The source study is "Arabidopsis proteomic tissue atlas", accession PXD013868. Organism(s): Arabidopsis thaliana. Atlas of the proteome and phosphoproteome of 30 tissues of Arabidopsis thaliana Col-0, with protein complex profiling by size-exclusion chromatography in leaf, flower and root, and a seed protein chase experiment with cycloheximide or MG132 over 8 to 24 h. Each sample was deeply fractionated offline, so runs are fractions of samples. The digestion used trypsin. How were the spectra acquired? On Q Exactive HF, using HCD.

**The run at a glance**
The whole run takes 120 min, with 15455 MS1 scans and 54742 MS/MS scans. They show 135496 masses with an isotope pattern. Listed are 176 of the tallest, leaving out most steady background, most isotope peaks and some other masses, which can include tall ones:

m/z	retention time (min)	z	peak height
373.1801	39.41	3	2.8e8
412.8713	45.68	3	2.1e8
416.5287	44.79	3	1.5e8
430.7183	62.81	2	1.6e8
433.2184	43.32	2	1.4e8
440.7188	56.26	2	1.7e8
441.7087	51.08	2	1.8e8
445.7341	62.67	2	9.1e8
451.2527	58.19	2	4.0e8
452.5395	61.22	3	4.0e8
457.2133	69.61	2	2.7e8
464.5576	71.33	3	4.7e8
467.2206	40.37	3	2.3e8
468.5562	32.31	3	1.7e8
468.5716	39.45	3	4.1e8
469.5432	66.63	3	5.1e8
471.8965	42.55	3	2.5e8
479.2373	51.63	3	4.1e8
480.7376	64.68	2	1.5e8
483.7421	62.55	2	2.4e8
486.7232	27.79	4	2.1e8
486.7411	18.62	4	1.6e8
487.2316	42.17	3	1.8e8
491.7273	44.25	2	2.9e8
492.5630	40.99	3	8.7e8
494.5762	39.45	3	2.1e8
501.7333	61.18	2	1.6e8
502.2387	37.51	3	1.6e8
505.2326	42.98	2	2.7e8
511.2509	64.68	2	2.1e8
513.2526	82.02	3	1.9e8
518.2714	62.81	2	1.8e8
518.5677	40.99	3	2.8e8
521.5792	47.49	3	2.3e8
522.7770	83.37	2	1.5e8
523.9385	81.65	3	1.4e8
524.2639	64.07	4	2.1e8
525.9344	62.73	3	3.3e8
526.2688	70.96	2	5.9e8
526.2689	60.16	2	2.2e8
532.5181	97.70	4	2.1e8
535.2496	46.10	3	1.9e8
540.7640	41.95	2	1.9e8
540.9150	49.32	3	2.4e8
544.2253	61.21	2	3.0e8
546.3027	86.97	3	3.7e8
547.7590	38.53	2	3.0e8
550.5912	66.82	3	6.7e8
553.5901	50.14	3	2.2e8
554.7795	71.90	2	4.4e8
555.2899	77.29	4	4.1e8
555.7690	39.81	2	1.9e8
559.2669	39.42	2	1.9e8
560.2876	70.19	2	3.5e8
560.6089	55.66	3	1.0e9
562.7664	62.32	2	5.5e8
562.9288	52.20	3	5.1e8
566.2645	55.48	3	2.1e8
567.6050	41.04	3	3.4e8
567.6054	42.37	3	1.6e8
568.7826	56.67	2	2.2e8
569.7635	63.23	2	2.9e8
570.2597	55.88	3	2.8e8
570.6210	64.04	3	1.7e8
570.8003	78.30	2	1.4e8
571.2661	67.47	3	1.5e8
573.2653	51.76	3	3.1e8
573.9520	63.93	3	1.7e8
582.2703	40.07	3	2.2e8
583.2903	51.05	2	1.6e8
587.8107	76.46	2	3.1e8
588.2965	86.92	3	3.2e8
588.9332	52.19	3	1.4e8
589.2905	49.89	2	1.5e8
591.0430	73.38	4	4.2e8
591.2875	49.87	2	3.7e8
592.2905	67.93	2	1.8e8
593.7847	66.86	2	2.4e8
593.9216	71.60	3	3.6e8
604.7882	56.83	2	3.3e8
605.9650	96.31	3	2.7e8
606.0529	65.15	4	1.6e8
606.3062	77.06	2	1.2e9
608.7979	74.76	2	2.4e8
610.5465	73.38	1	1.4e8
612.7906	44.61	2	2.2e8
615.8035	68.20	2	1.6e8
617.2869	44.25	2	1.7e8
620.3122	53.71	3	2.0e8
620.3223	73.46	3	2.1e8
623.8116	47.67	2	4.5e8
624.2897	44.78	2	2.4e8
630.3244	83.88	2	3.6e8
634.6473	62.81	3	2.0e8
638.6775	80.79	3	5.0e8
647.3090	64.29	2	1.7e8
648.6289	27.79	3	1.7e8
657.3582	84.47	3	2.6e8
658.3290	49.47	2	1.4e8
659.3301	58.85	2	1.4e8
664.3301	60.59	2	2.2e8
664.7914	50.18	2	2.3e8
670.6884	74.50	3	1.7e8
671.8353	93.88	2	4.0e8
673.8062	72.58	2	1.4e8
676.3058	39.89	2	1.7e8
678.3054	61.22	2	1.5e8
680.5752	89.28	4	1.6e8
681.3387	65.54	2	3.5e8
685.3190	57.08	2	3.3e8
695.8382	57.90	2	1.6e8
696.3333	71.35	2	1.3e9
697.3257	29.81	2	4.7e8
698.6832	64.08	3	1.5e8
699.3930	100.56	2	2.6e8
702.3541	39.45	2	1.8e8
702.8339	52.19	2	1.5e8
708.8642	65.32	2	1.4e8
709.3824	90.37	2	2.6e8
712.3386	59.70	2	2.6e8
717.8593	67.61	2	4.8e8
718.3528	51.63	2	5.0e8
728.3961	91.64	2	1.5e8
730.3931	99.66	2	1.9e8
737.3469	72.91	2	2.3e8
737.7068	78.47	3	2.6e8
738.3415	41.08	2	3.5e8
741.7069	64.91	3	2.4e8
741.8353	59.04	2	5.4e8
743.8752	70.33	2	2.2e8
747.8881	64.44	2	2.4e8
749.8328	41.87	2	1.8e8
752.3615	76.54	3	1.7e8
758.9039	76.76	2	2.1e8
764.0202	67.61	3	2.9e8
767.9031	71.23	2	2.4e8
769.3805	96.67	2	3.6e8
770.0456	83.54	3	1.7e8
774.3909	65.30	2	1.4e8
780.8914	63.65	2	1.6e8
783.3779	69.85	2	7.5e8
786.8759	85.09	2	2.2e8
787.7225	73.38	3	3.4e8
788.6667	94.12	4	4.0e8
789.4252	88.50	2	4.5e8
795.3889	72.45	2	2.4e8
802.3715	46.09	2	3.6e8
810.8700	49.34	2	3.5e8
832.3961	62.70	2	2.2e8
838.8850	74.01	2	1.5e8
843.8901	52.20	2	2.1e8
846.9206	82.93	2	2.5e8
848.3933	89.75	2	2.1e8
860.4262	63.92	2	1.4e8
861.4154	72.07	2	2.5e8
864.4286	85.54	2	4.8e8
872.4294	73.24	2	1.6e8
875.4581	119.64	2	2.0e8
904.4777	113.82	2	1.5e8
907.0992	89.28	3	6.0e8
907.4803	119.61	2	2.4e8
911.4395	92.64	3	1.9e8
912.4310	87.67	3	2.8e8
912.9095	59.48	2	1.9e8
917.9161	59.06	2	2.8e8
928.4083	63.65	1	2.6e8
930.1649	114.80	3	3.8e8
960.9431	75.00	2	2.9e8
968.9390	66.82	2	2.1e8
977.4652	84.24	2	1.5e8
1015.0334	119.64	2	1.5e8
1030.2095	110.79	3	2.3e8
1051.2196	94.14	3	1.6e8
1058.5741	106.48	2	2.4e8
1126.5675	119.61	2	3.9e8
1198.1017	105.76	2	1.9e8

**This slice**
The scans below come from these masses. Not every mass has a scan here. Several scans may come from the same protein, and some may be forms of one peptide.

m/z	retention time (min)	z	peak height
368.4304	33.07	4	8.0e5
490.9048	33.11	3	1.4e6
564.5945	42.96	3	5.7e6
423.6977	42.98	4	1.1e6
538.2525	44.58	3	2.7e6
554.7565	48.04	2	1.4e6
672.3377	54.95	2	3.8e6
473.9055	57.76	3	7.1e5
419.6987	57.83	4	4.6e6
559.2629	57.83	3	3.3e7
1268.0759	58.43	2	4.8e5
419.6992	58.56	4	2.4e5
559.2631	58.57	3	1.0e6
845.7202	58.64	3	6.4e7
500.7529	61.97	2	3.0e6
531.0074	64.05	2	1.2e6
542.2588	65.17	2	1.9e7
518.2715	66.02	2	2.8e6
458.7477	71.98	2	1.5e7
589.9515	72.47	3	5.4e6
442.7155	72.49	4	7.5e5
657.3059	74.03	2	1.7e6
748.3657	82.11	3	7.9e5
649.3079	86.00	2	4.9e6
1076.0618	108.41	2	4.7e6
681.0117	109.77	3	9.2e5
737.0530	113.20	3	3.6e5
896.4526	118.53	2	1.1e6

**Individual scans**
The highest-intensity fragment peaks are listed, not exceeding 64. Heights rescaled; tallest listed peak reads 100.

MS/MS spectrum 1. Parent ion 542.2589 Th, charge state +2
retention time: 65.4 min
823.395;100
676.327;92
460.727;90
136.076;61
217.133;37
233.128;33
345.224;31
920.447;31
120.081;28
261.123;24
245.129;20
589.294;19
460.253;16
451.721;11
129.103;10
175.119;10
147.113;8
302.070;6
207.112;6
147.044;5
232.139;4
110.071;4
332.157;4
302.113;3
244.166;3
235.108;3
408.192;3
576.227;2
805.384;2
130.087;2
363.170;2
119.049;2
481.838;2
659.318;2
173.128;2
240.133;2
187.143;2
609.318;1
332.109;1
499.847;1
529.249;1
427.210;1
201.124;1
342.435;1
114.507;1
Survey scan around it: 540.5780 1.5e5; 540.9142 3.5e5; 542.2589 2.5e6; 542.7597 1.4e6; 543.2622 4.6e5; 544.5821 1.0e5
Interpretation: YPFSEDLGR (confidence 99%)
Ion assignments:
- y1, 175.119
- y2, 232.139
- y3, 345.224
- y4, 460.253
- y5, 589.294
- y6, 676.327
- y7, 823.395
- y8, 920.447
- y8++, 460.727
- b2, 261.123
- b3, 408.192
- y7-H2O, 805.384
- y8-H2O++, 451.721
- a2, 233.128
- FS-CO internal, 207.112
- PF-CO internal, 217.133
- FS internal, 235.108
- PF internal, 245.129
- SED internal, 332.109
- PFSED internal, 576.227
- imm. F, 120.081
- imm. Y, 136.076

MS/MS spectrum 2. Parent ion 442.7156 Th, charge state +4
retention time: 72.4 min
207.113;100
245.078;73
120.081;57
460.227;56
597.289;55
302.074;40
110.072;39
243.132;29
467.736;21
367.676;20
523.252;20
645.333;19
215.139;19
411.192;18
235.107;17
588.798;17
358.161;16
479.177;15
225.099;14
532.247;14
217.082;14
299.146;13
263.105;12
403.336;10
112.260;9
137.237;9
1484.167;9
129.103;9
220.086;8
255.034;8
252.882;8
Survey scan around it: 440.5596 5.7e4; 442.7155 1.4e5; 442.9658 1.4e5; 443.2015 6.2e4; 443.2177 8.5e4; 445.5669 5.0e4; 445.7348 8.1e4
Interpretation: SFDELLELSHHGNNR (confidence 99%)
Ion assignments:
- y4, 460.227
- y5, 597.289
- y5++, 299.146
- y6++, 367.676
- y7++, 411.192
- y8++, 467.736
- y10++, 588.798
- y11++, 645.333
- b2, 235.107
- b4, 479.177
- y9-H2O++, 523.252
- a2, 207.113
- EL-CO internal, 215.139
- DE-CO internal, 217.082
- SH internal, 225.099
- EL internal, 243.132
- DE internal, 245.078
- FD internal, 263.105
- DEL internal, 358.161
- imm. H, 110.072
- imm. F, 120.081

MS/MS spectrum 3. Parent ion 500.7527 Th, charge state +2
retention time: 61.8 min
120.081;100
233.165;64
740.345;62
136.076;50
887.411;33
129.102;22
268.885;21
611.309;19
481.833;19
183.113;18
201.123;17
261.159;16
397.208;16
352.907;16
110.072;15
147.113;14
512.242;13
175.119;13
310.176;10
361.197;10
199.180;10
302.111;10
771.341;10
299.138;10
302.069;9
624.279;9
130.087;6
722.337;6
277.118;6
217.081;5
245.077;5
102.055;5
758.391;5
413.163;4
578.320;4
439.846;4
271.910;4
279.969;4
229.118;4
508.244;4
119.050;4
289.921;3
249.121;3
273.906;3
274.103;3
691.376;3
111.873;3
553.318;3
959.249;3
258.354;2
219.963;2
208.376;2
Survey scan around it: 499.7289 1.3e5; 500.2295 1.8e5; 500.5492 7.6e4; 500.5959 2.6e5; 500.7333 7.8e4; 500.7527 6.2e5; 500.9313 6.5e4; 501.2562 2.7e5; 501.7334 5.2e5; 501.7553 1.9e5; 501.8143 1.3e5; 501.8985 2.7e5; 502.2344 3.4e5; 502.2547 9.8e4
Interpretation: LFEVDSYK (confidence 99%)
Ion assignments:
- y1, 147.113
- y2, 310.176
- y3, 397.208
- y5, 611.309
- y6, 740.345
- y7, 887.411
- b2, 261.159
- y1-H2O, 129.102
- y1-NH3, 130.087
- y6-H2O, 722.337
- a2, 233.165
- EV-CO internal, 201.123
- EV internal, 229.118
- FE-CO internal, 249.121
- FE internal, 277.118
- imm. E, 102.055
- imm. F, 120.081
- imm. Y, 136.076

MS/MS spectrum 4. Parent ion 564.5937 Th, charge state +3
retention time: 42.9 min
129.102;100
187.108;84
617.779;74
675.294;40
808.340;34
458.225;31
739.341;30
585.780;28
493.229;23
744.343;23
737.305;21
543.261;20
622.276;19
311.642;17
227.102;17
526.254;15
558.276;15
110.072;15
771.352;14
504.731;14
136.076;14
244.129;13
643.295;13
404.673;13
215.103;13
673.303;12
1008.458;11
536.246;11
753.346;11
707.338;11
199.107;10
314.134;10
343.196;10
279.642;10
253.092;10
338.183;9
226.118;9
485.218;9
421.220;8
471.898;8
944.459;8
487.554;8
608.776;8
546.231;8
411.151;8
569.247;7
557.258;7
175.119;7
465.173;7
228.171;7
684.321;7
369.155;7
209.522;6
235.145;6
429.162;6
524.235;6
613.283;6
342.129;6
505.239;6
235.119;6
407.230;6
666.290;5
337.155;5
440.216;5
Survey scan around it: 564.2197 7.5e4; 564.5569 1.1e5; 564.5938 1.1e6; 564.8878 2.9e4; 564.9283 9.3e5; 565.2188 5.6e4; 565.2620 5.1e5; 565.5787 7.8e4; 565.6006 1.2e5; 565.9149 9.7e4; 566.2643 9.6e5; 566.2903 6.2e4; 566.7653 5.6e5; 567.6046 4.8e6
Interpretation: DVKDPESIADHM(ox)YR (confidence 99%)
Ion assignments:
- y1, 175.119
- y2, 338.183
- y3, 485.218
- y4, 622.276
- y4++, 311.642
- y5, 737.305
- y5++, 369.155
- y6, 808.340
- y6++, 404.673
- y8, 1008.458
- y8++, 504.731
- y10++, 617.779
- y11++, 675.294
- y12++, 739.341
- y12+++, 493.229
- y13+++, 526.254
- b2, 215.103
- b3, 343.196
- b4, 458.225
- b6, 684.321
- b7, 771.352
- y3-CH4SO, 421.220
- y4-CH4SO, 558.276
- y4-CH4SO++, 279.642
- y5-CH4SO, 673.303
- y5-CH4SO++, 337.155
- y6-CH4SO, 744.343
- y8-CH4SO, 944.459
- y10-CH4SO++, 585.780
- y10-H2O++, 608.776
- y11-CH4SO++, 643.295
- y11-H2O++, 666.290
- y12-CH4SO++, 707.338
- b4-H2O, 440.216
- b7-H2O, 753.346
- a2, 187.108
- prec-CH4SO+++, 543.261
- PE-CO internal, 199.107
- PE internal, 227.102
- VK internal, 228.171
- KD internal, 244.129
- DH internal, 253.092
- PES internal, 314.134
- DPE internal, 342.129
- DPES internal, 429.162
- PESIAD internal, 613.283
- imm. H, 110.072
- imm. Y, 136.076

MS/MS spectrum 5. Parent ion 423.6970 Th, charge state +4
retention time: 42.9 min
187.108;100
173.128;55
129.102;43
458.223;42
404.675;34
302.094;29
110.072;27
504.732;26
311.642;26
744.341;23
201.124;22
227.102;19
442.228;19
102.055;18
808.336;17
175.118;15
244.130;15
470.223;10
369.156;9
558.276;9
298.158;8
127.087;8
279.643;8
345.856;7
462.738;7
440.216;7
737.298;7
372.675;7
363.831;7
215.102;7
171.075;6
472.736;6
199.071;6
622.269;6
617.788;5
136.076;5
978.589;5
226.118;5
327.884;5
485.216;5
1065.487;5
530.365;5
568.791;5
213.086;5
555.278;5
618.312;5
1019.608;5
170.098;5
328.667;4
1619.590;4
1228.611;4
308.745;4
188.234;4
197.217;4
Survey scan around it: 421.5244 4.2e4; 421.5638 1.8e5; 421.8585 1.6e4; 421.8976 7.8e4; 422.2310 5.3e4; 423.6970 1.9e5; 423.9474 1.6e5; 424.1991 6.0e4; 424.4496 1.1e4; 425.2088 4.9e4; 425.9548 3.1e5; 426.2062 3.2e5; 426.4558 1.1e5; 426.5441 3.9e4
The same neutral mass as scan 4, in a different charge state and at about the same time. Shared peaks include scan 4's y4, y4++, y5, y5++, y6, y6++, y8++ and y10++.
Interpretation: DVKDPESIADHM(ox)YR (confidence 99%)
Ion assignments:
- y1, 175.118
- y3, 485.216
- y4, 622.269
- y4++, 311.642
- y5, 737.298
- y5++, 369.156
- y6, 808.336
- y6++, 404.675
- y8++, 504.732
- y10++, 617.788
- b2, 215.102
- b4, 458.223
- b5, 555.278
- y4-CH4SO, 558.276
- y4-CH4SO++, 279.643
- y6-CH4SO, 744.341
- y6-CH4SO++, 372.675
- b4-H2O, 440.216
- a2, 187.108
- SI-CO internal, 173.128
- SI internal, 201.124
- DP internal, 213.086
- PE internal, 227.102
- KD internal, 244.130
- KDPE internal, 470.223
- imm. E, 102.055
- imm. H, 110.072
- imm. Y, 136.076

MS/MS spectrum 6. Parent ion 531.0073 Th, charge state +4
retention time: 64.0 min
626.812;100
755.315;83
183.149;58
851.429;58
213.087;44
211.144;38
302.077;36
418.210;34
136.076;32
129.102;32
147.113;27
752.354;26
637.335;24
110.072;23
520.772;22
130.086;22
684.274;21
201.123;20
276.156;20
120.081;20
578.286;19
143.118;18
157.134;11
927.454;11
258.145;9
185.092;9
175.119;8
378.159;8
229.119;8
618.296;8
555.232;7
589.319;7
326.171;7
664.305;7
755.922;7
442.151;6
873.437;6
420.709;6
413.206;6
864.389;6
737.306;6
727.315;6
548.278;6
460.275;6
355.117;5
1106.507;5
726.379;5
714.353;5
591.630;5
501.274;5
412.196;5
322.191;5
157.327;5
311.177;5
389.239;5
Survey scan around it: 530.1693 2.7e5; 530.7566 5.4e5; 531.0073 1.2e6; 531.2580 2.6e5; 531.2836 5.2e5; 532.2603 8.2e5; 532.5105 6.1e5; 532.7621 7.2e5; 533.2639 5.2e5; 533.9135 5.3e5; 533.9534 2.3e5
Interpretation: GC(cam)HSLEAIPDLSNHEALEK picked at isotope +1 (confidence 99%)
Ion assignments:
- y1, 147.113
- y2, 276.156
- y3, 389.239
- y4, 460.275
- y5, 589.319
- y6, 726.379
- y7++, 420.709
- y8, 927.454
- y9++, 520.772
- y10++, 578.286
- y11++, 626.812
- y11+++, 418.210
- b3, 355.117
- b4, 442.151
- b5, 555.232
- b6, 684.274
- b7, 755.315
- b7++, 378.159
- y1-H2O, 129.102
- y1-NH3, 130.086
- y2-H2O, 258.145
- y7-NH3++, 412.196
- y11-NH3++, 618.296
- b7-H2O, 737.306
- a7, 727.315
- IP-CO internal, 183.149
- PD-CO internal, 185.092
- SL internal, 201.123
- IP internal, 211.144
- PD internal, 213.087
- DL internal, 229.119
- IPD internal, 326.171
- PDLS internal, 413.206
- PDLSNH internal, 664.305
- imm. H, 110.072

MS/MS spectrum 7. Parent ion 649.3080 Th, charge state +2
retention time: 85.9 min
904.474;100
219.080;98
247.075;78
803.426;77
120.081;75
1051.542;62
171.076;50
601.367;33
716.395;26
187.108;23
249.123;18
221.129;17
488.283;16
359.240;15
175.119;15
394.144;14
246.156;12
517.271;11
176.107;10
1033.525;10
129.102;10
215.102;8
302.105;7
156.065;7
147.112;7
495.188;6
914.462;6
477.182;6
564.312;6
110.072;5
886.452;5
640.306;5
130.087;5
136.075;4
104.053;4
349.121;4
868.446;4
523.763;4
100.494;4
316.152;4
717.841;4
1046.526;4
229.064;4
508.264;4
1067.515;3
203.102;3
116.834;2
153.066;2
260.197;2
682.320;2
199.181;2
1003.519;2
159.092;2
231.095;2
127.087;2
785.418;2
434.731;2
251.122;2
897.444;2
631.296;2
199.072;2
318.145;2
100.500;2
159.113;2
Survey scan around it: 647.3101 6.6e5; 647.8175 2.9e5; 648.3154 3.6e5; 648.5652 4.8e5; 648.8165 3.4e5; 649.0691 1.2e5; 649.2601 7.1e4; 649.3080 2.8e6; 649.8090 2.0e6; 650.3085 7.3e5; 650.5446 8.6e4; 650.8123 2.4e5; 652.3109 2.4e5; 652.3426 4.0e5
Interpretation: DMFTSDLEIAR (confidence 99%)
Ion assignments:
- y1, 175.119
- y2, 246.156
- y3, 359.240
- y4, 488.283
- y5, 601.367
- y6, 716.395
- y7, 803.426
- y8, 904.474
- y9, 1051.542
- b2, 247.075
- b3, 394.144
- b4, 495.188
- y7-H2O, 785.418
- y9-H2O, 1033.525
- y9-H2O++, 517.271
- b2-H2O, 229.064
- b4-H2O, 477.182
- a2, 219.080
- prec-H2O++, 640.306
- FT-CO internal, 221.129
- FT internal, 249.123
- SDL internal, 316.152
- imm. M, 104.053
- imm. F, 120.081

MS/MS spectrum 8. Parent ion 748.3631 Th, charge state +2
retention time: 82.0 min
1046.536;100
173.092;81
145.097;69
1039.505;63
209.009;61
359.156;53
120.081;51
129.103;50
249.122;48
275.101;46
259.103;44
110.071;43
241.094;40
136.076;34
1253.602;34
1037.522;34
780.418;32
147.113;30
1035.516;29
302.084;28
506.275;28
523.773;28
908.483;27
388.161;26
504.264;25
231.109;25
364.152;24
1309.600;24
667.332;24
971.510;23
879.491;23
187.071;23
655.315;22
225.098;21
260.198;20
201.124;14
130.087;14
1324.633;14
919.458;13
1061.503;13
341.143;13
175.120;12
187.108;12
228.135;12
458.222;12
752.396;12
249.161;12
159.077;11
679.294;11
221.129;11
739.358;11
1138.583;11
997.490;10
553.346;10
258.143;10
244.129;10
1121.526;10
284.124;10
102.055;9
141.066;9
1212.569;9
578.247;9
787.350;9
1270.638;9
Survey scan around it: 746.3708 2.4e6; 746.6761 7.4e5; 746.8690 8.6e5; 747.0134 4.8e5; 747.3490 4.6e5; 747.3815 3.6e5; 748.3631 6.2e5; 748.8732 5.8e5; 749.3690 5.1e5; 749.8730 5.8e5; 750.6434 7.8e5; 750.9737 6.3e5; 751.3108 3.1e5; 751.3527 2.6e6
Interpretation: TFDPSRIEDLM(ox)R (confidence 35%)
Ion assignments:
- y1, 175.120
- y5, 679.294
- y8, 1035.516
- b2, 249.122
- b3, 364.152
- b9, 1061.503
- b2-H2O, 231.109
- a2, 221.129
- prec-H2O++, 739.358
- imm. E, 102.055
- imm. F, 120.081
Likely also present: TAADVC(cam)VLYDIEK (2+, m/z 748.87): y1 147.113, b2 173.092, b3 244.129, b4 359.156, b5 458.222, y4 504.264, y5 667.332, y6 780.418, y8 1039.505, y9 1138.583, y10 1253.602

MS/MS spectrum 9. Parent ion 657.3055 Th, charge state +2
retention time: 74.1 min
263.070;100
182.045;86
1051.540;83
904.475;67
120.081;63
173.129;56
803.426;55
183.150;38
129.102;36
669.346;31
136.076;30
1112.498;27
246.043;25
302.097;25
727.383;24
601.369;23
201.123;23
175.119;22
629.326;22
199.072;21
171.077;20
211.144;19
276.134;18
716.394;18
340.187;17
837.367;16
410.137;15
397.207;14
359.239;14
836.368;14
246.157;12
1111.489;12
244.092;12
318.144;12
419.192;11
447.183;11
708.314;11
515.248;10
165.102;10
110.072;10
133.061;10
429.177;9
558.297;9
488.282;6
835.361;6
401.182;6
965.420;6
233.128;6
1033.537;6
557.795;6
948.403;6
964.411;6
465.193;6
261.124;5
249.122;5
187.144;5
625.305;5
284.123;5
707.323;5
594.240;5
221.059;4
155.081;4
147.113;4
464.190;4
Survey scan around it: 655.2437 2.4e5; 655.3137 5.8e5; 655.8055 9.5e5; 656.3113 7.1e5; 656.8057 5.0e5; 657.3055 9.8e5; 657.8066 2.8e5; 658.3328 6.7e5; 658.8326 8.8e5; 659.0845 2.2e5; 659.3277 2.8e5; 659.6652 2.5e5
Compared with scan 7, this peptide measures about 16.00 Da heavier. Recurring here: scan 7's y2, y3, y4, y5, y6, y7, y8 and y9. Shifted by that mass: that scan's b2 to 263.070, b3 to 410.137.
Interpretation: DM(ox)FTSDLEIAR (confidence 99%)
Ion assignments:
- y1, 175.119
- y2, 246.157
- y3, 359.239
- y4, 488.282
- y5, 601.369
- y6, 716.394
- y7, 803.426
- y8, 904.475
- y9, 1051.540
- b2, 263.070
- b3, 410.137
- y9-H2O, 1033.537
- b2-CH4SO, 199.072
- prec-CH4SO++, 625.305
- imm. F, 120.081

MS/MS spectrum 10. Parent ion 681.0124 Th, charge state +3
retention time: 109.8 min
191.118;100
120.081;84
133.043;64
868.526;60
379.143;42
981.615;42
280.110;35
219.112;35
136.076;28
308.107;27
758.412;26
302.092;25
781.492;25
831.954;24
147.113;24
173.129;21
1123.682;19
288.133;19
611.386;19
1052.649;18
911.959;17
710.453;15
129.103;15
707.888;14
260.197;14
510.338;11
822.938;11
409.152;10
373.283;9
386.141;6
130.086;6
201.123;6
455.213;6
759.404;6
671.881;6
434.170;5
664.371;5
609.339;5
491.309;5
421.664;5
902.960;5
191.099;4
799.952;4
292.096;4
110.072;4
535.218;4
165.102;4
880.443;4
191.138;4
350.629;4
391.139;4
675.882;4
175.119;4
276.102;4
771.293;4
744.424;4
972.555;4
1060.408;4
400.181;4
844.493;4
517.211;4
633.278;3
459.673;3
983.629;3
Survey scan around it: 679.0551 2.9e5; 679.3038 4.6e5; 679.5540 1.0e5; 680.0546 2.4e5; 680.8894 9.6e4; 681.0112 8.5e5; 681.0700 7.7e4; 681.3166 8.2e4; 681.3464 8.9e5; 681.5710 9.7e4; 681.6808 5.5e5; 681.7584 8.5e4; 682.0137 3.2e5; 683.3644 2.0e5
Interpretation: AFC(cam)FTSGM(ox)AALSAVTHLIK (confidence 99%)
Ion assignments:
- y1, 147.113
- y2, 260.197
- y3, 373.283
- y4, 510.338
- y5, 611.386
- y6, 710.453
- y7, 781.492
- y8, 868.526
- y9, 981.615
- y9++, 491.309
- y10, 1052.649
- y11, 1123.682
- y13++, 664.371
- y14++, 707.888
- y15++, 758.412
- y16++, 831.954
- y17++, 911.959
- b2, 219.112
- b3, 379.143
- b10, 1060.408
- y1-H2O, 129.103
- y1-NH3, 130.086
- y16-CH4SO++, 799.952
- y16-H2O++, 822.938
- y17-H2O++, 902.960
- a2, 191.118
- LS-CO internal, 173.129
- LS internal, 201.123
- GM(ox)A internal, 276.102
- FC(cam)-CO internal, 280.110
- SGM(ox) internal, 292.096
- FC(cam) internal, 308.107
- C(cam)FT internal, 409.152
- imm. H, 110.072
- imm. F, 120.081
- imm. C(cam), 133.043

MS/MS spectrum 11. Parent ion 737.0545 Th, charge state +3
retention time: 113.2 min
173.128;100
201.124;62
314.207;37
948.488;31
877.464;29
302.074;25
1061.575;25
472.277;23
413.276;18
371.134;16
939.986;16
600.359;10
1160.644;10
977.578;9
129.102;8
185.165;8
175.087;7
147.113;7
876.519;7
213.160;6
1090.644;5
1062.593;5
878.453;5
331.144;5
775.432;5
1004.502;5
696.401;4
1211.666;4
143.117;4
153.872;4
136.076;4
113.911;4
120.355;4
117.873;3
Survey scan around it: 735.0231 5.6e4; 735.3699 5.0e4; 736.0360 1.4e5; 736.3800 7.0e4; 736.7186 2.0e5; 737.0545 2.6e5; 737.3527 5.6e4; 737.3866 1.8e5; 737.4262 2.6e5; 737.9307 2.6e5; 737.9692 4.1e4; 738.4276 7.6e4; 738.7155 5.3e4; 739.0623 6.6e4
Interpretation: SIIVIEDIDC(cam)SFDLTGKRK (confidence 70%)
Ion assignments:
- y1, 147.113
- y16++, 948.488
- y18++, 1061.575
- b2, 201.124
- b3, 314.207
- b4, 413.276
- y1-H2O, 129.102
- a2, 173.128
- IV-CO internal, 185.165
- IV internal, 213.160

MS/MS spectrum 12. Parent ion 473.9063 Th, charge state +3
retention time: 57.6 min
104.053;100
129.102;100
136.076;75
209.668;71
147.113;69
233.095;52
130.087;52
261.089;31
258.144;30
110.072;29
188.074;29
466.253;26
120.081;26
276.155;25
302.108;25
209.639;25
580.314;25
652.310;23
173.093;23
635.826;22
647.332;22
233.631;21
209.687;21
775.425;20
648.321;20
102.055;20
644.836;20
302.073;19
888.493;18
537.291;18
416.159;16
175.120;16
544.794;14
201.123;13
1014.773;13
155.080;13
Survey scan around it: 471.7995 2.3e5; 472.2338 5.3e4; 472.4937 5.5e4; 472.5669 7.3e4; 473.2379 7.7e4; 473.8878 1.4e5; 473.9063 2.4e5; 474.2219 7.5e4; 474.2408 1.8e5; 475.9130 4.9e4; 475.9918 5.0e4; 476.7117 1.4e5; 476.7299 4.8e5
Interpretation: MEAAELKELEEK (confidence 99%)
Ion assignments:
- y1, 147.113
- y2, 276.155
- y5, 647.332
- y6, 775.425
- y7, 888.493
- y9++, 544.794
- y10++, 580.314
- y11++, 644.836
- b2, 261.089
- y1-H2O, 129.102
- y1-NH3, 130.087
- y2-H2O, 258.144
- y11-H2O++, 635.826
- a2, 233.095
- imm. E, 102.055
- imm. M, 104.053

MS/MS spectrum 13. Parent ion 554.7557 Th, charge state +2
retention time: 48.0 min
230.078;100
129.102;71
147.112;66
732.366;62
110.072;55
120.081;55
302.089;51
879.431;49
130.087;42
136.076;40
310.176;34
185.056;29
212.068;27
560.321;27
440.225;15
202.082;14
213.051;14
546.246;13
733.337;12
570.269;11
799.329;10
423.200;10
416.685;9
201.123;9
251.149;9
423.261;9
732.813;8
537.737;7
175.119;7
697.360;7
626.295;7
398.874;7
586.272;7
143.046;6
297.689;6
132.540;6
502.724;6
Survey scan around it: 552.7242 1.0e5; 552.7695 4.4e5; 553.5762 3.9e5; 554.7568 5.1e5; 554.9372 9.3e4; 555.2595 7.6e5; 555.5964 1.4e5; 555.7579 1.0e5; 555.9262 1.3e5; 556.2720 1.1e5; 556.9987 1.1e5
Interpretation: DNFGDHLYK (confidence 99%)
Ion assignments:
- y1, 147.112
- y2, 310.176
- y3, 423.261
- y4, 560.321
- y6, 732.366
- y7, 879.431
- y7++, 440.225
- b2, 230.078
- b7, 799.329
- y1-H2O, 129.102
- y1-NH3, 130.087
- b2-H2O, 212.068
- b2-NH3, 213.051
- a2, 202.082
- prec-NH3++, 546.246
- HL internal, 251.149
- GDHL internal, 423.200
- imm. H, 110.072
- imm. F, 120.081
- imm. Y, 136.076

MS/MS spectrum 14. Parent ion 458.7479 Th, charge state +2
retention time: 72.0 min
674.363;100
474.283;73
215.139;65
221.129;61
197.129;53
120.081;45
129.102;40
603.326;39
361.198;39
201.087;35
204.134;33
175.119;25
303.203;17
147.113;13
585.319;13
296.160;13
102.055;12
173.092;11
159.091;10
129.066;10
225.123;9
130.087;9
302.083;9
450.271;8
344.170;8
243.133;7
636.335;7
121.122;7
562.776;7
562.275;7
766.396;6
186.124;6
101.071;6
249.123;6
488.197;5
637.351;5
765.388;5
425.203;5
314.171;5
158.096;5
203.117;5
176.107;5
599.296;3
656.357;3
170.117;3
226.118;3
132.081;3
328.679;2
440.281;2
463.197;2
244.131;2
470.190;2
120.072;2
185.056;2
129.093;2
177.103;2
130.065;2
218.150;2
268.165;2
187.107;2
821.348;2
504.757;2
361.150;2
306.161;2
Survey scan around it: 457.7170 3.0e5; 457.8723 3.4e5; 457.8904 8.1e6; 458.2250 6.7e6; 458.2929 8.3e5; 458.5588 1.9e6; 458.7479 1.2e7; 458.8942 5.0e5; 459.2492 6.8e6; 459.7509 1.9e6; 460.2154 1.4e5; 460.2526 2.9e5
Interpretation: EIAELWR (confidence 99%)
Ion assignments:
- y1, 175.119
- y2, 361.198
- y3, 474.283
- y4, 603.326
- y5, 674.363
- b2, 243.133
- b3, 314.171
- y2-NH3, 344.170
- y4-H2O, 585.319
- y5-H2O, 656.357
- y5-H2O++, 328.679
- b2-H2O, 225.123
- b3-H2O, 296.160
- b4-H2O, 425.203
- a1, 102.055
- a2, 215.139
- AE-CO internal, 173.092
- AE internal, 201.087
- imm. W, 159.091

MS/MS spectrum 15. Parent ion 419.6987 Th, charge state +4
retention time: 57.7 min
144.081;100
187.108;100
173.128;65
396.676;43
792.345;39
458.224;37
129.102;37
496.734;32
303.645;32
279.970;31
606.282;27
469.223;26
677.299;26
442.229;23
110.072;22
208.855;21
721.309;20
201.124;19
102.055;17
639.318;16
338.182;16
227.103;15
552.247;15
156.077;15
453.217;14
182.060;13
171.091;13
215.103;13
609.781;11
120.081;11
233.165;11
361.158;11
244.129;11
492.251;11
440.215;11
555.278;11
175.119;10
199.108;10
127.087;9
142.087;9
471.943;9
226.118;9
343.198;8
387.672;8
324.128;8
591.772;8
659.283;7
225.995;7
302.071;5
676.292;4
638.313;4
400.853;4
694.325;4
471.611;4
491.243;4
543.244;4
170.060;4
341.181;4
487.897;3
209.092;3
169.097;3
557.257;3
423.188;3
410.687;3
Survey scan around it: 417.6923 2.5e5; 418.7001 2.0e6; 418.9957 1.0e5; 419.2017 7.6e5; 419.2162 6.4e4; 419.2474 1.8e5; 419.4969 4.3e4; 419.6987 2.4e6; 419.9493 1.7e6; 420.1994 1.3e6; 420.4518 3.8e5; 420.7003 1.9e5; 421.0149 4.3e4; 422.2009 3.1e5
Relative to scan 5, the neutral mass is about 15.99 Da lighter. The peaks in common include scan 5's b2, b4, b5 and y1. Moved by the same mass, divided by the ion's charge: that scan's y3 to 469.223, y4 to 606.282, y4++ to 303.645, y5 to 721.309, y5++ to 361.158.
Interpretation: DVKDPESIADHMYR (confidence 99%)
Ion assignments:
- y1, 175.119
- y2, 338.182
- y3, 469.223
- y4, 606.282
- y4++, 303.645
- y5, 721.309
- y5++, 361.158
- y6, 792.345
- y6++, 396.676
- y7++, 453.217
- y8++, 496.734
- y10++, 609.781
- y12+++, 487.897
- b2, 215.103
- b3, 343.198
- b4, 458.224
- b5, 555.278
- y6-H2O++, 387.672
- y9-H2O++, 552.247
- b4-H2O, 440.215
- a2, 187.108
- SI-CO internal, 173.128
- PE-CO internal, 199.108
- SI internal, 201.124
- PE-H2O internal, 209.092
- PE internal, 227.103
- KD internal, 244.129
- ADH internal, 324.128
- KDP internal, 341.181
- imm. E, 102.055
- imm. H, 110.072

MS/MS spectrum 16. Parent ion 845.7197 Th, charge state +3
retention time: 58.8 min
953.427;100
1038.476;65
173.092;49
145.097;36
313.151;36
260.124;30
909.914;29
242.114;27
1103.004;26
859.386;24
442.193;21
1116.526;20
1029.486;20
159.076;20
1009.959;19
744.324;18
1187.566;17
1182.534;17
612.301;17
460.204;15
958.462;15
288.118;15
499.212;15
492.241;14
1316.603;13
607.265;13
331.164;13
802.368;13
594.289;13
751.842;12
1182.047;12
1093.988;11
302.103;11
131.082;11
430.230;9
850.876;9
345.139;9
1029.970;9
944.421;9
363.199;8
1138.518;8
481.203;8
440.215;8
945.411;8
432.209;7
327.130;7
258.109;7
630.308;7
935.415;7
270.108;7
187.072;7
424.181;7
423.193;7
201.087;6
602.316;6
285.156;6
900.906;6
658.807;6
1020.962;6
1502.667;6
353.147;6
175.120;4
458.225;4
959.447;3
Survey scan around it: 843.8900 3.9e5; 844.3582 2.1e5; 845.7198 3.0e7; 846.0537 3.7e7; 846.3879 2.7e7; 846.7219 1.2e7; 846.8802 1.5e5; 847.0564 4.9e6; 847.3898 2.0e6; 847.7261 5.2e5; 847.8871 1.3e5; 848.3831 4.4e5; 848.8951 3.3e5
Interpretation: TASAEGLSTNTGEEASAITHDETSR (confidence 99%)
Ion assignments:
- y1, 175.120
- y3, 363.199
- y4, 492.241
- y5, 607.265
- y6, 744.324
- y7++, 423.193
- y8, 958.462
- y9, 1029.486
- y10, 1116.526
- y11, 1187.566
- y11++, 594.289
- y12, 1316.603
- y12++, 658.807
- y14, 1502.667
- y14++, 751.842
- y15++, 802.368
- y16++, 859.386
- y17++, 909.914
- y18++, 953.427
- y19++, 1009.959
- y20++, 1038.476
- y21++, 1103.004
- y22++, 1138.518
- y23++, 1182.047
- b2, 173.092
- b3, 260.124
- b4, 331.164
- b5, 460.204
- b7, 630.308
- y16-NH3++, 850.876
- y17-H2O++, 900.906
- y18-H2O++, 944.421
- y20-NH3++, 1029.970
- y21-H2O++, 1093.988
- b3-H2O, 242.114
- b4-H2O, 313.151
- b5-H2O, 442.193
- b6-H2O, 499.212
- b7-H2O, 612.301
- a2, 145.097
- a5, 432.209
- a7, 602.316
- AS-CO internal, 131.082
- AS internal, 159.076
- EG internal, 187.072
- AE internal, 201.087
- AEG internal, 258.109
- SAE-H2O internal, 270.108
- SAE internal, 288.118
- SAEG internal, 345.139

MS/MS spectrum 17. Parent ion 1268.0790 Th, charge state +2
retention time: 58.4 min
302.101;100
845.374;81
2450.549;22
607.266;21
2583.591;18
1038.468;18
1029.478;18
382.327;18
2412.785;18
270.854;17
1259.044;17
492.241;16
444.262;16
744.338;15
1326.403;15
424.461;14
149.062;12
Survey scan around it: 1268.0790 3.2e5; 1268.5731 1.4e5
Same neutral mass as scan 16, at another charge and at about the same time. Shared peaks include scan 16's y4, y5, y6, y9 and y20++.
Interpretation: TASAEGLSTNTGEEASAITHDETSR (confidence 90%)
Ion assignments:
- y4, 492.241
- y5, 607.266
- y6, 744.338
- y7, 845.374
- y9, 1029.478
- y20++, 1038.468

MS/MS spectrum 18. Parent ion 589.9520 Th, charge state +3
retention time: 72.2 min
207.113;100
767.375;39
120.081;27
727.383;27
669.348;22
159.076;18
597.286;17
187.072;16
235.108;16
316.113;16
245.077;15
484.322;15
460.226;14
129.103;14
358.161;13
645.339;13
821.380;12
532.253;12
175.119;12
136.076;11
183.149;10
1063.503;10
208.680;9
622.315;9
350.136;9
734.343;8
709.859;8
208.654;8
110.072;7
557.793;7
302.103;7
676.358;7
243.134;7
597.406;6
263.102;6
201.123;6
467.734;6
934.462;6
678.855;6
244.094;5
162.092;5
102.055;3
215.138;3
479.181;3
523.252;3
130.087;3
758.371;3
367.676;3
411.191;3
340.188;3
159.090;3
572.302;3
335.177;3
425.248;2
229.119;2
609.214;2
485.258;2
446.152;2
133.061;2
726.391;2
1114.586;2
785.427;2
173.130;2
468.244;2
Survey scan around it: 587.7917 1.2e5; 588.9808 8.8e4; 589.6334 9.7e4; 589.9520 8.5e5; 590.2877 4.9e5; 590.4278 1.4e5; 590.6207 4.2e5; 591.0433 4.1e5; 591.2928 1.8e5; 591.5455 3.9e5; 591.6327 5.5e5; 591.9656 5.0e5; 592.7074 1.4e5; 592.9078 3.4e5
Same neutral mass as scan 2, in a different charge state and at about the same time. Recurring here: scan 2's b2, b4, y4, y5, y6++, y7++, y8++ and y11++.
Interpretation: SFDELLELSHHGNNR (confidence 99%)
Ion assignments:
- y1, 175.119
- y4, 460.226
- y5, 597.286
- y6, 734.343
- y6++, 367.676
- y7, 821.380
- y7++, 411.191
- y8, 934.462
- y8++, 467.734
- y9, 1063.503
- y9++, 532.253
- y11++, 645.339
- y12++, 709.859
- y13++, 767.375
- b2, 235.108
- b3, 350.136
- b4, 479.181
- y9-H2O++, 523.252
- y13-H2O++, 758.371
- a2, 207.113
- LS-CO internal, 173.130
- LS internal, 201.123
- EL-CO internal, 215.138
- EL internal, 243.134
- DE internal, 245.077
- FD internal, 263.102
- DEL internal, 358.161
- ELLE internal, 485.258
- imm. E, 102.055
- imm. H, 110.072
- imm. F, 120.081

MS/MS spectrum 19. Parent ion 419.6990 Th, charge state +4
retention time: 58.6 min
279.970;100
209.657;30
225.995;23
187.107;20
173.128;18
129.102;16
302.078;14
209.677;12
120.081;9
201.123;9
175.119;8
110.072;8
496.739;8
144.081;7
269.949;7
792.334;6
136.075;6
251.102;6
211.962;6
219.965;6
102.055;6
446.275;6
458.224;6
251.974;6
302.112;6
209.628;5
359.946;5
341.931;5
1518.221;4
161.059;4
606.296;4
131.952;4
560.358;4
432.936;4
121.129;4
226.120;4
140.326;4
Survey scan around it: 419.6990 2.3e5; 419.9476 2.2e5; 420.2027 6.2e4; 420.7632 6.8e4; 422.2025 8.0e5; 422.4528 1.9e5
Same precursor as scan 15. Shared peaks include scan 15's b4, y1, y6 and y8++.
Interpretation: DVKDPESIADHMYR (confidence 90%)
Ion assignments:
- y1, 175.119
- y6, 792.334
- y8++, 496.739
- b4, 458.224
- a2, 187.107
- imm. E, 102.055
- imm. H, 110.072
- imm. Y, 136.075

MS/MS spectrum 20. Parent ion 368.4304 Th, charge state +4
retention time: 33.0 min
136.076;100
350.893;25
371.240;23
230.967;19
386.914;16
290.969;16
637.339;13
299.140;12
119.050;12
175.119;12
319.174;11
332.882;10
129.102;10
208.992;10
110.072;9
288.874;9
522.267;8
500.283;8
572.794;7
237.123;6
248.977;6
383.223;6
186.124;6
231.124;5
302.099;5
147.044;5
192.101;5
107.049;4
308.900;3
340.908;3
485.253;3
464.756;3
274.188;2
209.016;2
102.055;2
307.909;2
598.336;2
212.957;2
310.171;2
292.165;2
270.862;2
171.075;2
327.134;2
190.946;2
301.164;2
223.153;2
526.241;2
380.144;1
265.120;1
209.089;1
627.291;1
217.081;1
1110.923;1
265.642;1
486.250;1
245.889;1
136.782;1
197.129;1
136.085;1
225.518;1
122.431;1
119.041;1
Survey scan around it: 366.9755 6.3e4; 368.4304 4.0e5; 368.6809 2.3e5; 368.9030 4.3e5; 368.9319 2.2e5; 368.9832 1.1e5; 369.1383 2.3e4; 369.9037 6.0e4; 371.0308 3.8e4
Interpretation: YYTDYKHEPVR (confidence 99%)
Ion assignments:
- y1, 175.119
- y2, 274.188
- y3, 371.240
- y3++, 186.124
- y4, 500.283
- y5, 637.339
- y5++, 319.174
- y6++, 383.223
- y7++, 464.756
- y7+++, 310.171
- y8++, 522.267
- y9++, 572.794
- b2, 327.134
- a2, 299.140
- PV internal, 197.129
- TD internal, 217.081
- YT-CO internal, 237.123
- YT internal, 265.120
- YK internal, 292.165
- YTD internal, 380.144
- imm. E, 102.055
- imm. H, 110.072
- imm. Y, 136.076

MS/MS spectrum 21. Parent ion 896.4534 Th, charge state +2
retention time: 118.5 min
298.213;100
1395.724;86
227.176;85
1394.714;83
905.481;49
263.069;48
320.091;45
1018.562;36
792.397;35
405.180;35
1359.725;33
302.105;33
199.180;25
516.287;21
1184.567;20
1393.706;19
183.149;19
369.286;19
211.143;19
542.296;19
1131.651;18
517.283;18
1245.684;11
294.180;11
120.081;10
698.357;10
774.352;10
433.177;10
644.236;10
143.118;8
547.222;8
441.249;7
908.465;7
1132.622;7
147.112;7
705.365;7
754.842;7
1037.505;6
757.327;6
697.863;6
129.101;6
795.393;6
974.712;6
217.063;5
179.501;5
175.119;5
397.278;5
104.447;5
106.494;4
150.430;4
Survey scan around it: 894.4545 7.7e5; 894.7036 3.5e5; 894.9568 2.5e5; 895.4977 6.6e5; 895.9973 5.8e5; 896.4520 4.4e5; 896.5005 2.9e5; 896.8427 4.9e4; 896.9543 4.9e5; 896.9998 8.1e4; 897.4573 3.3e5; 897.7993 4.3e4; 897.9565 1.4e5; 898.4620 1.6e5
Interpretation: M(ox)DGINNLILSYTFFK (confidence 99%)
Ion assignments:
- y1, 147.112
- y2, 294.180
- y3, 441.249
- y4, 542.296
- y5, 705.365
- y6, 792.397
- y7, 905.481
- y8, 1018.562
- y9, 1131.651
- y10, 1245.684
- y11, 1359.725
- b2, 263.069
- b3, 320.091
- b4, 433.177
- b5, 547.222
- b7, 774.352
- y1-H2O, 129.101
- b6-NH3, 644.236
- b7-NH3, 757.327
- a4, 405.180
- imm. F, 120.081
Likely also present: LLAVPLFELYDNVQR (2+, m/z 895.50): y1 175.119, b2 227.176, b3 298.213, b4 397.278, y4 516.287, y11 1393.706

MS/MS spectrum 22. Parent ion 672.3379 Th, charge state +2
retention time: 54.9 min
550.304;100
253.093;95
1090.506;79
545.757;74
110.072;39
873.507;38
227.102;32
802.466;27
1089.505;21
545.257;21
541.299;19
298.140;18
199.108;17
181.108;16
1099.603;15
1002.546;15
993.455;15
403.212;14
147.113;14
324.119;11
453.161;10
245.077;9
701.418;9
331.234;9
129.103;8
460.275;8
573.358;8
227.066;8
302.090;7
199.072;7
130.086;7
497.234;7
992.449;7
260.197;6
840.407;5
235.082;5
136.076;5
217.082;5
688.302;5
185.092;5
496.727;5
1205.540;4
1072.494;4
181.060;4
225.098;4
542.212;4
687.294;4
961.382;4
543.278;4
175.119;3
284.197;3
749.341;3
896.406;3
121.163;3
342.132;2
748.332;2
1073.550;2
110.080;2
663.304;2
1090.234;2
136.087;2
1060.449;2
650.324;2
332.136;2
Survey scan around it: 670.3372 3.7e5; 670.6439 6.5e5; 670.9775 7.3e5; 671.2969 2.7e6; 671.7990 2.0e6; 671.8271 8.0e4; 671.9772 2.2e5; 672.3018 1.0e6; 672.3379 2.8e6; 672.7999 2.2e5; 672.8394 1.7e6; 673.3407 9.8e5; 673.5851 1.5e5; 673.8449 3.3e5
Interpretation: EDPEATQIEAIK (confidence 99%)
Ion assignments:
- y1, 147.113
- y2, 260.197
- y3, 331.234
- y4, 460.275
- y5, 573.358
- y6, 701.418
- y7, 802.466
- y8, 873.507
- y9, 1002.546
- y10, 1099.603
- y10++, 550.304
- b2, 245.077
- b3, 342.132
- b5, 542.212
- y1-H2O, 129.103
- y1-NH3, 130.086
- y10-H2O++, 541.299
- b2-H2O, 227.066
- b3-H2O, 324.119
- b4-H2O, 453.161
- a2, 217.082
- PEA internal, 298.140
Likely also present: HDPPFTEDMPR (2+, m/z 671.30): y1 175.119, b2 253.093, y3 403.212, y6 748.332, y8 992.449, y9 1089.505

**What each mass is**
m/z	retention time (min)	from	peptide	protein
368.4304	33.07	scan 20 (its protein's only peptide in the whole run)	YYTDYKHEPVR	AVPL1 (rests on one peptide)
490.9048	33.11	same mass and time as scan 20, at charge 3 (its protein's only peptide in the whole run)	YYTDYKHEPVR	AVPL1 (rests on one peptide)
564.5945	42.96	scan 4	DVKDPESIADHM(ox)YR	5'-deoxynucleotidase (A0A178VVU6)
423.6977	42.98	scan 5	DVKDPESIADHM(ox)YR	5'-deoxynucleotidase (A0A178VVU6)
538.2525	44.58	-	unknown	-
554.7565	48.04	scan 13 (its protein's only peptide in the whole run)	DNFGDHLYK	T7N9.23 (Q9FTA6) (rests on one peptide)
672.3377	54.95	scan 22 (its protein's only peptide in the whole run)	EDPEATQIEAIK	SIS8 (rests on one peptide)
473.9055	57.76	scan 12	MEAAELKELEEK	Maternal effect embryo arrest 9 (A0A5S9WN57)
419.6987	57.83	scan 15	DVKDPESIADHMYR	5'-deoxynucleotidase (A0A178VVU6)
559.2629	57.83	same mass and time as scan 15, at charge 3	DVKDPESIADHMYR	5'-deoxynucleotidase (A0A178VVU6)
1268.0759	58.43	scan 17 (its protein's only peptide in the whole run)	TASAEGLSTNTGEEASAITHDETSR	MSBP2 (rests on one peptide)
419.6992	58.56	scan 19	DVKDPESIADHMYR	5'-deoxynucleotidase (A0A178VVU6)
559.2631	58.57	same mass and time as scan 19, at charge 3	DVKDPESIADHMYR	5'-deoxynucleotidase (A0A178VVU6)
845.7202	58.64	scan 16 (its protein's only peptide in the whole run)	TASAEGLSTNTGEEASAITHDETSR	MSBP2 (rests on one peptide)
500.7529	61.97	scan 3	LFEVDSYK	Maternal effect embryo arrest 9 (A0A5S9WN57)
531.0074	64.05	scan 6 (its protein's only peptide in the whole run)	GC(cam)HSLEAIPDLSNHEALEK picked at isotope +1	T7N9.23 (Q9FTA6) (rests on one peptide)
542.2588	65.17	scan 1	YPFSEDLGR	VHA-a3
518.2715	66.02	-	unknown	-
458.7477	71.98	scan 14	EIAELWR	5'-deoxynucleotidase (A0A178VVU6)
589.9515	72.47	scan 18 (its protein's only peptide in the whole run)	SFDELLELSHHGNNR	PANK1 (rests on one peptide)
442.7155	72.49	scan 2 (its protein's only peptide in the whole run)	SFDELLELSHHGNNR	PANK1 (rests on one peptide)
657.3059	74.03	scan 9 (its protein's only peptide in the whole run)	DM(ox)FTSDLEIAR	Bms1-type G domain-containing protein (A0A178WK84) (rests on one peptide)
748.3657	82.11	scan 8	TFDPSRIEDLM(ox)R (only a guess)	Maternal effect embryo arrest 9 (A0A5S9WN57), if the peptide is right
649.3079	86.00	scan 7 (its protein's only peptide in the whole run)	DMFTSDLEIAR	Bms1-type G domain-containing protein (A0A178WK84) (rests on one peptide)
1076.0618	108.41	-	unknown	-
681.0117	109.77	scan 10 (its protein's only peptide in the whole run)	AFC(cam)FTSGM(ox)AALSAVTHLIK	Cystathionine beta-lyase, chloroplastic (A0A7G2ETG4) (rests on one peptide)
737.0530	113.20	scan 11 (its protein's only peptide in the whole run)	SIIVIEDIDC(cam)SFDLTGKRK (uncertain)	hypothetical protein (A0A7G2EU04), if the peptide is right (rests on one peptide)
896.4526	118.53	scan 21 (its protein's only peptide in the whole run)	M(ox)DGINNLILSYTFFK	COX11 (rests on one peptide)

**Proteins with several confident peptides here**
- Scans 3 and 12: 2 peptides of Maternal effect embryo arrest 9 (C24_LOCUS4939, A0A5S9WN57). These scans cover residues 32-39 and 87-98 of its 147 residues. Scan 8 may belong here too.
- Scans 4, 5, 14, 15 and 19: 2 peptides of 5'-deoxynucleotidase (AXX17_At2g19460, A0A178VVU6). These scans cover residues 101-114 and 184-190 of its 257 residues.
- Scans 6 and 13: 2 peptides of T7N9.23 (Q9FTA6). These scans cover residues 174-182 and 855-873 of its 1560 residues.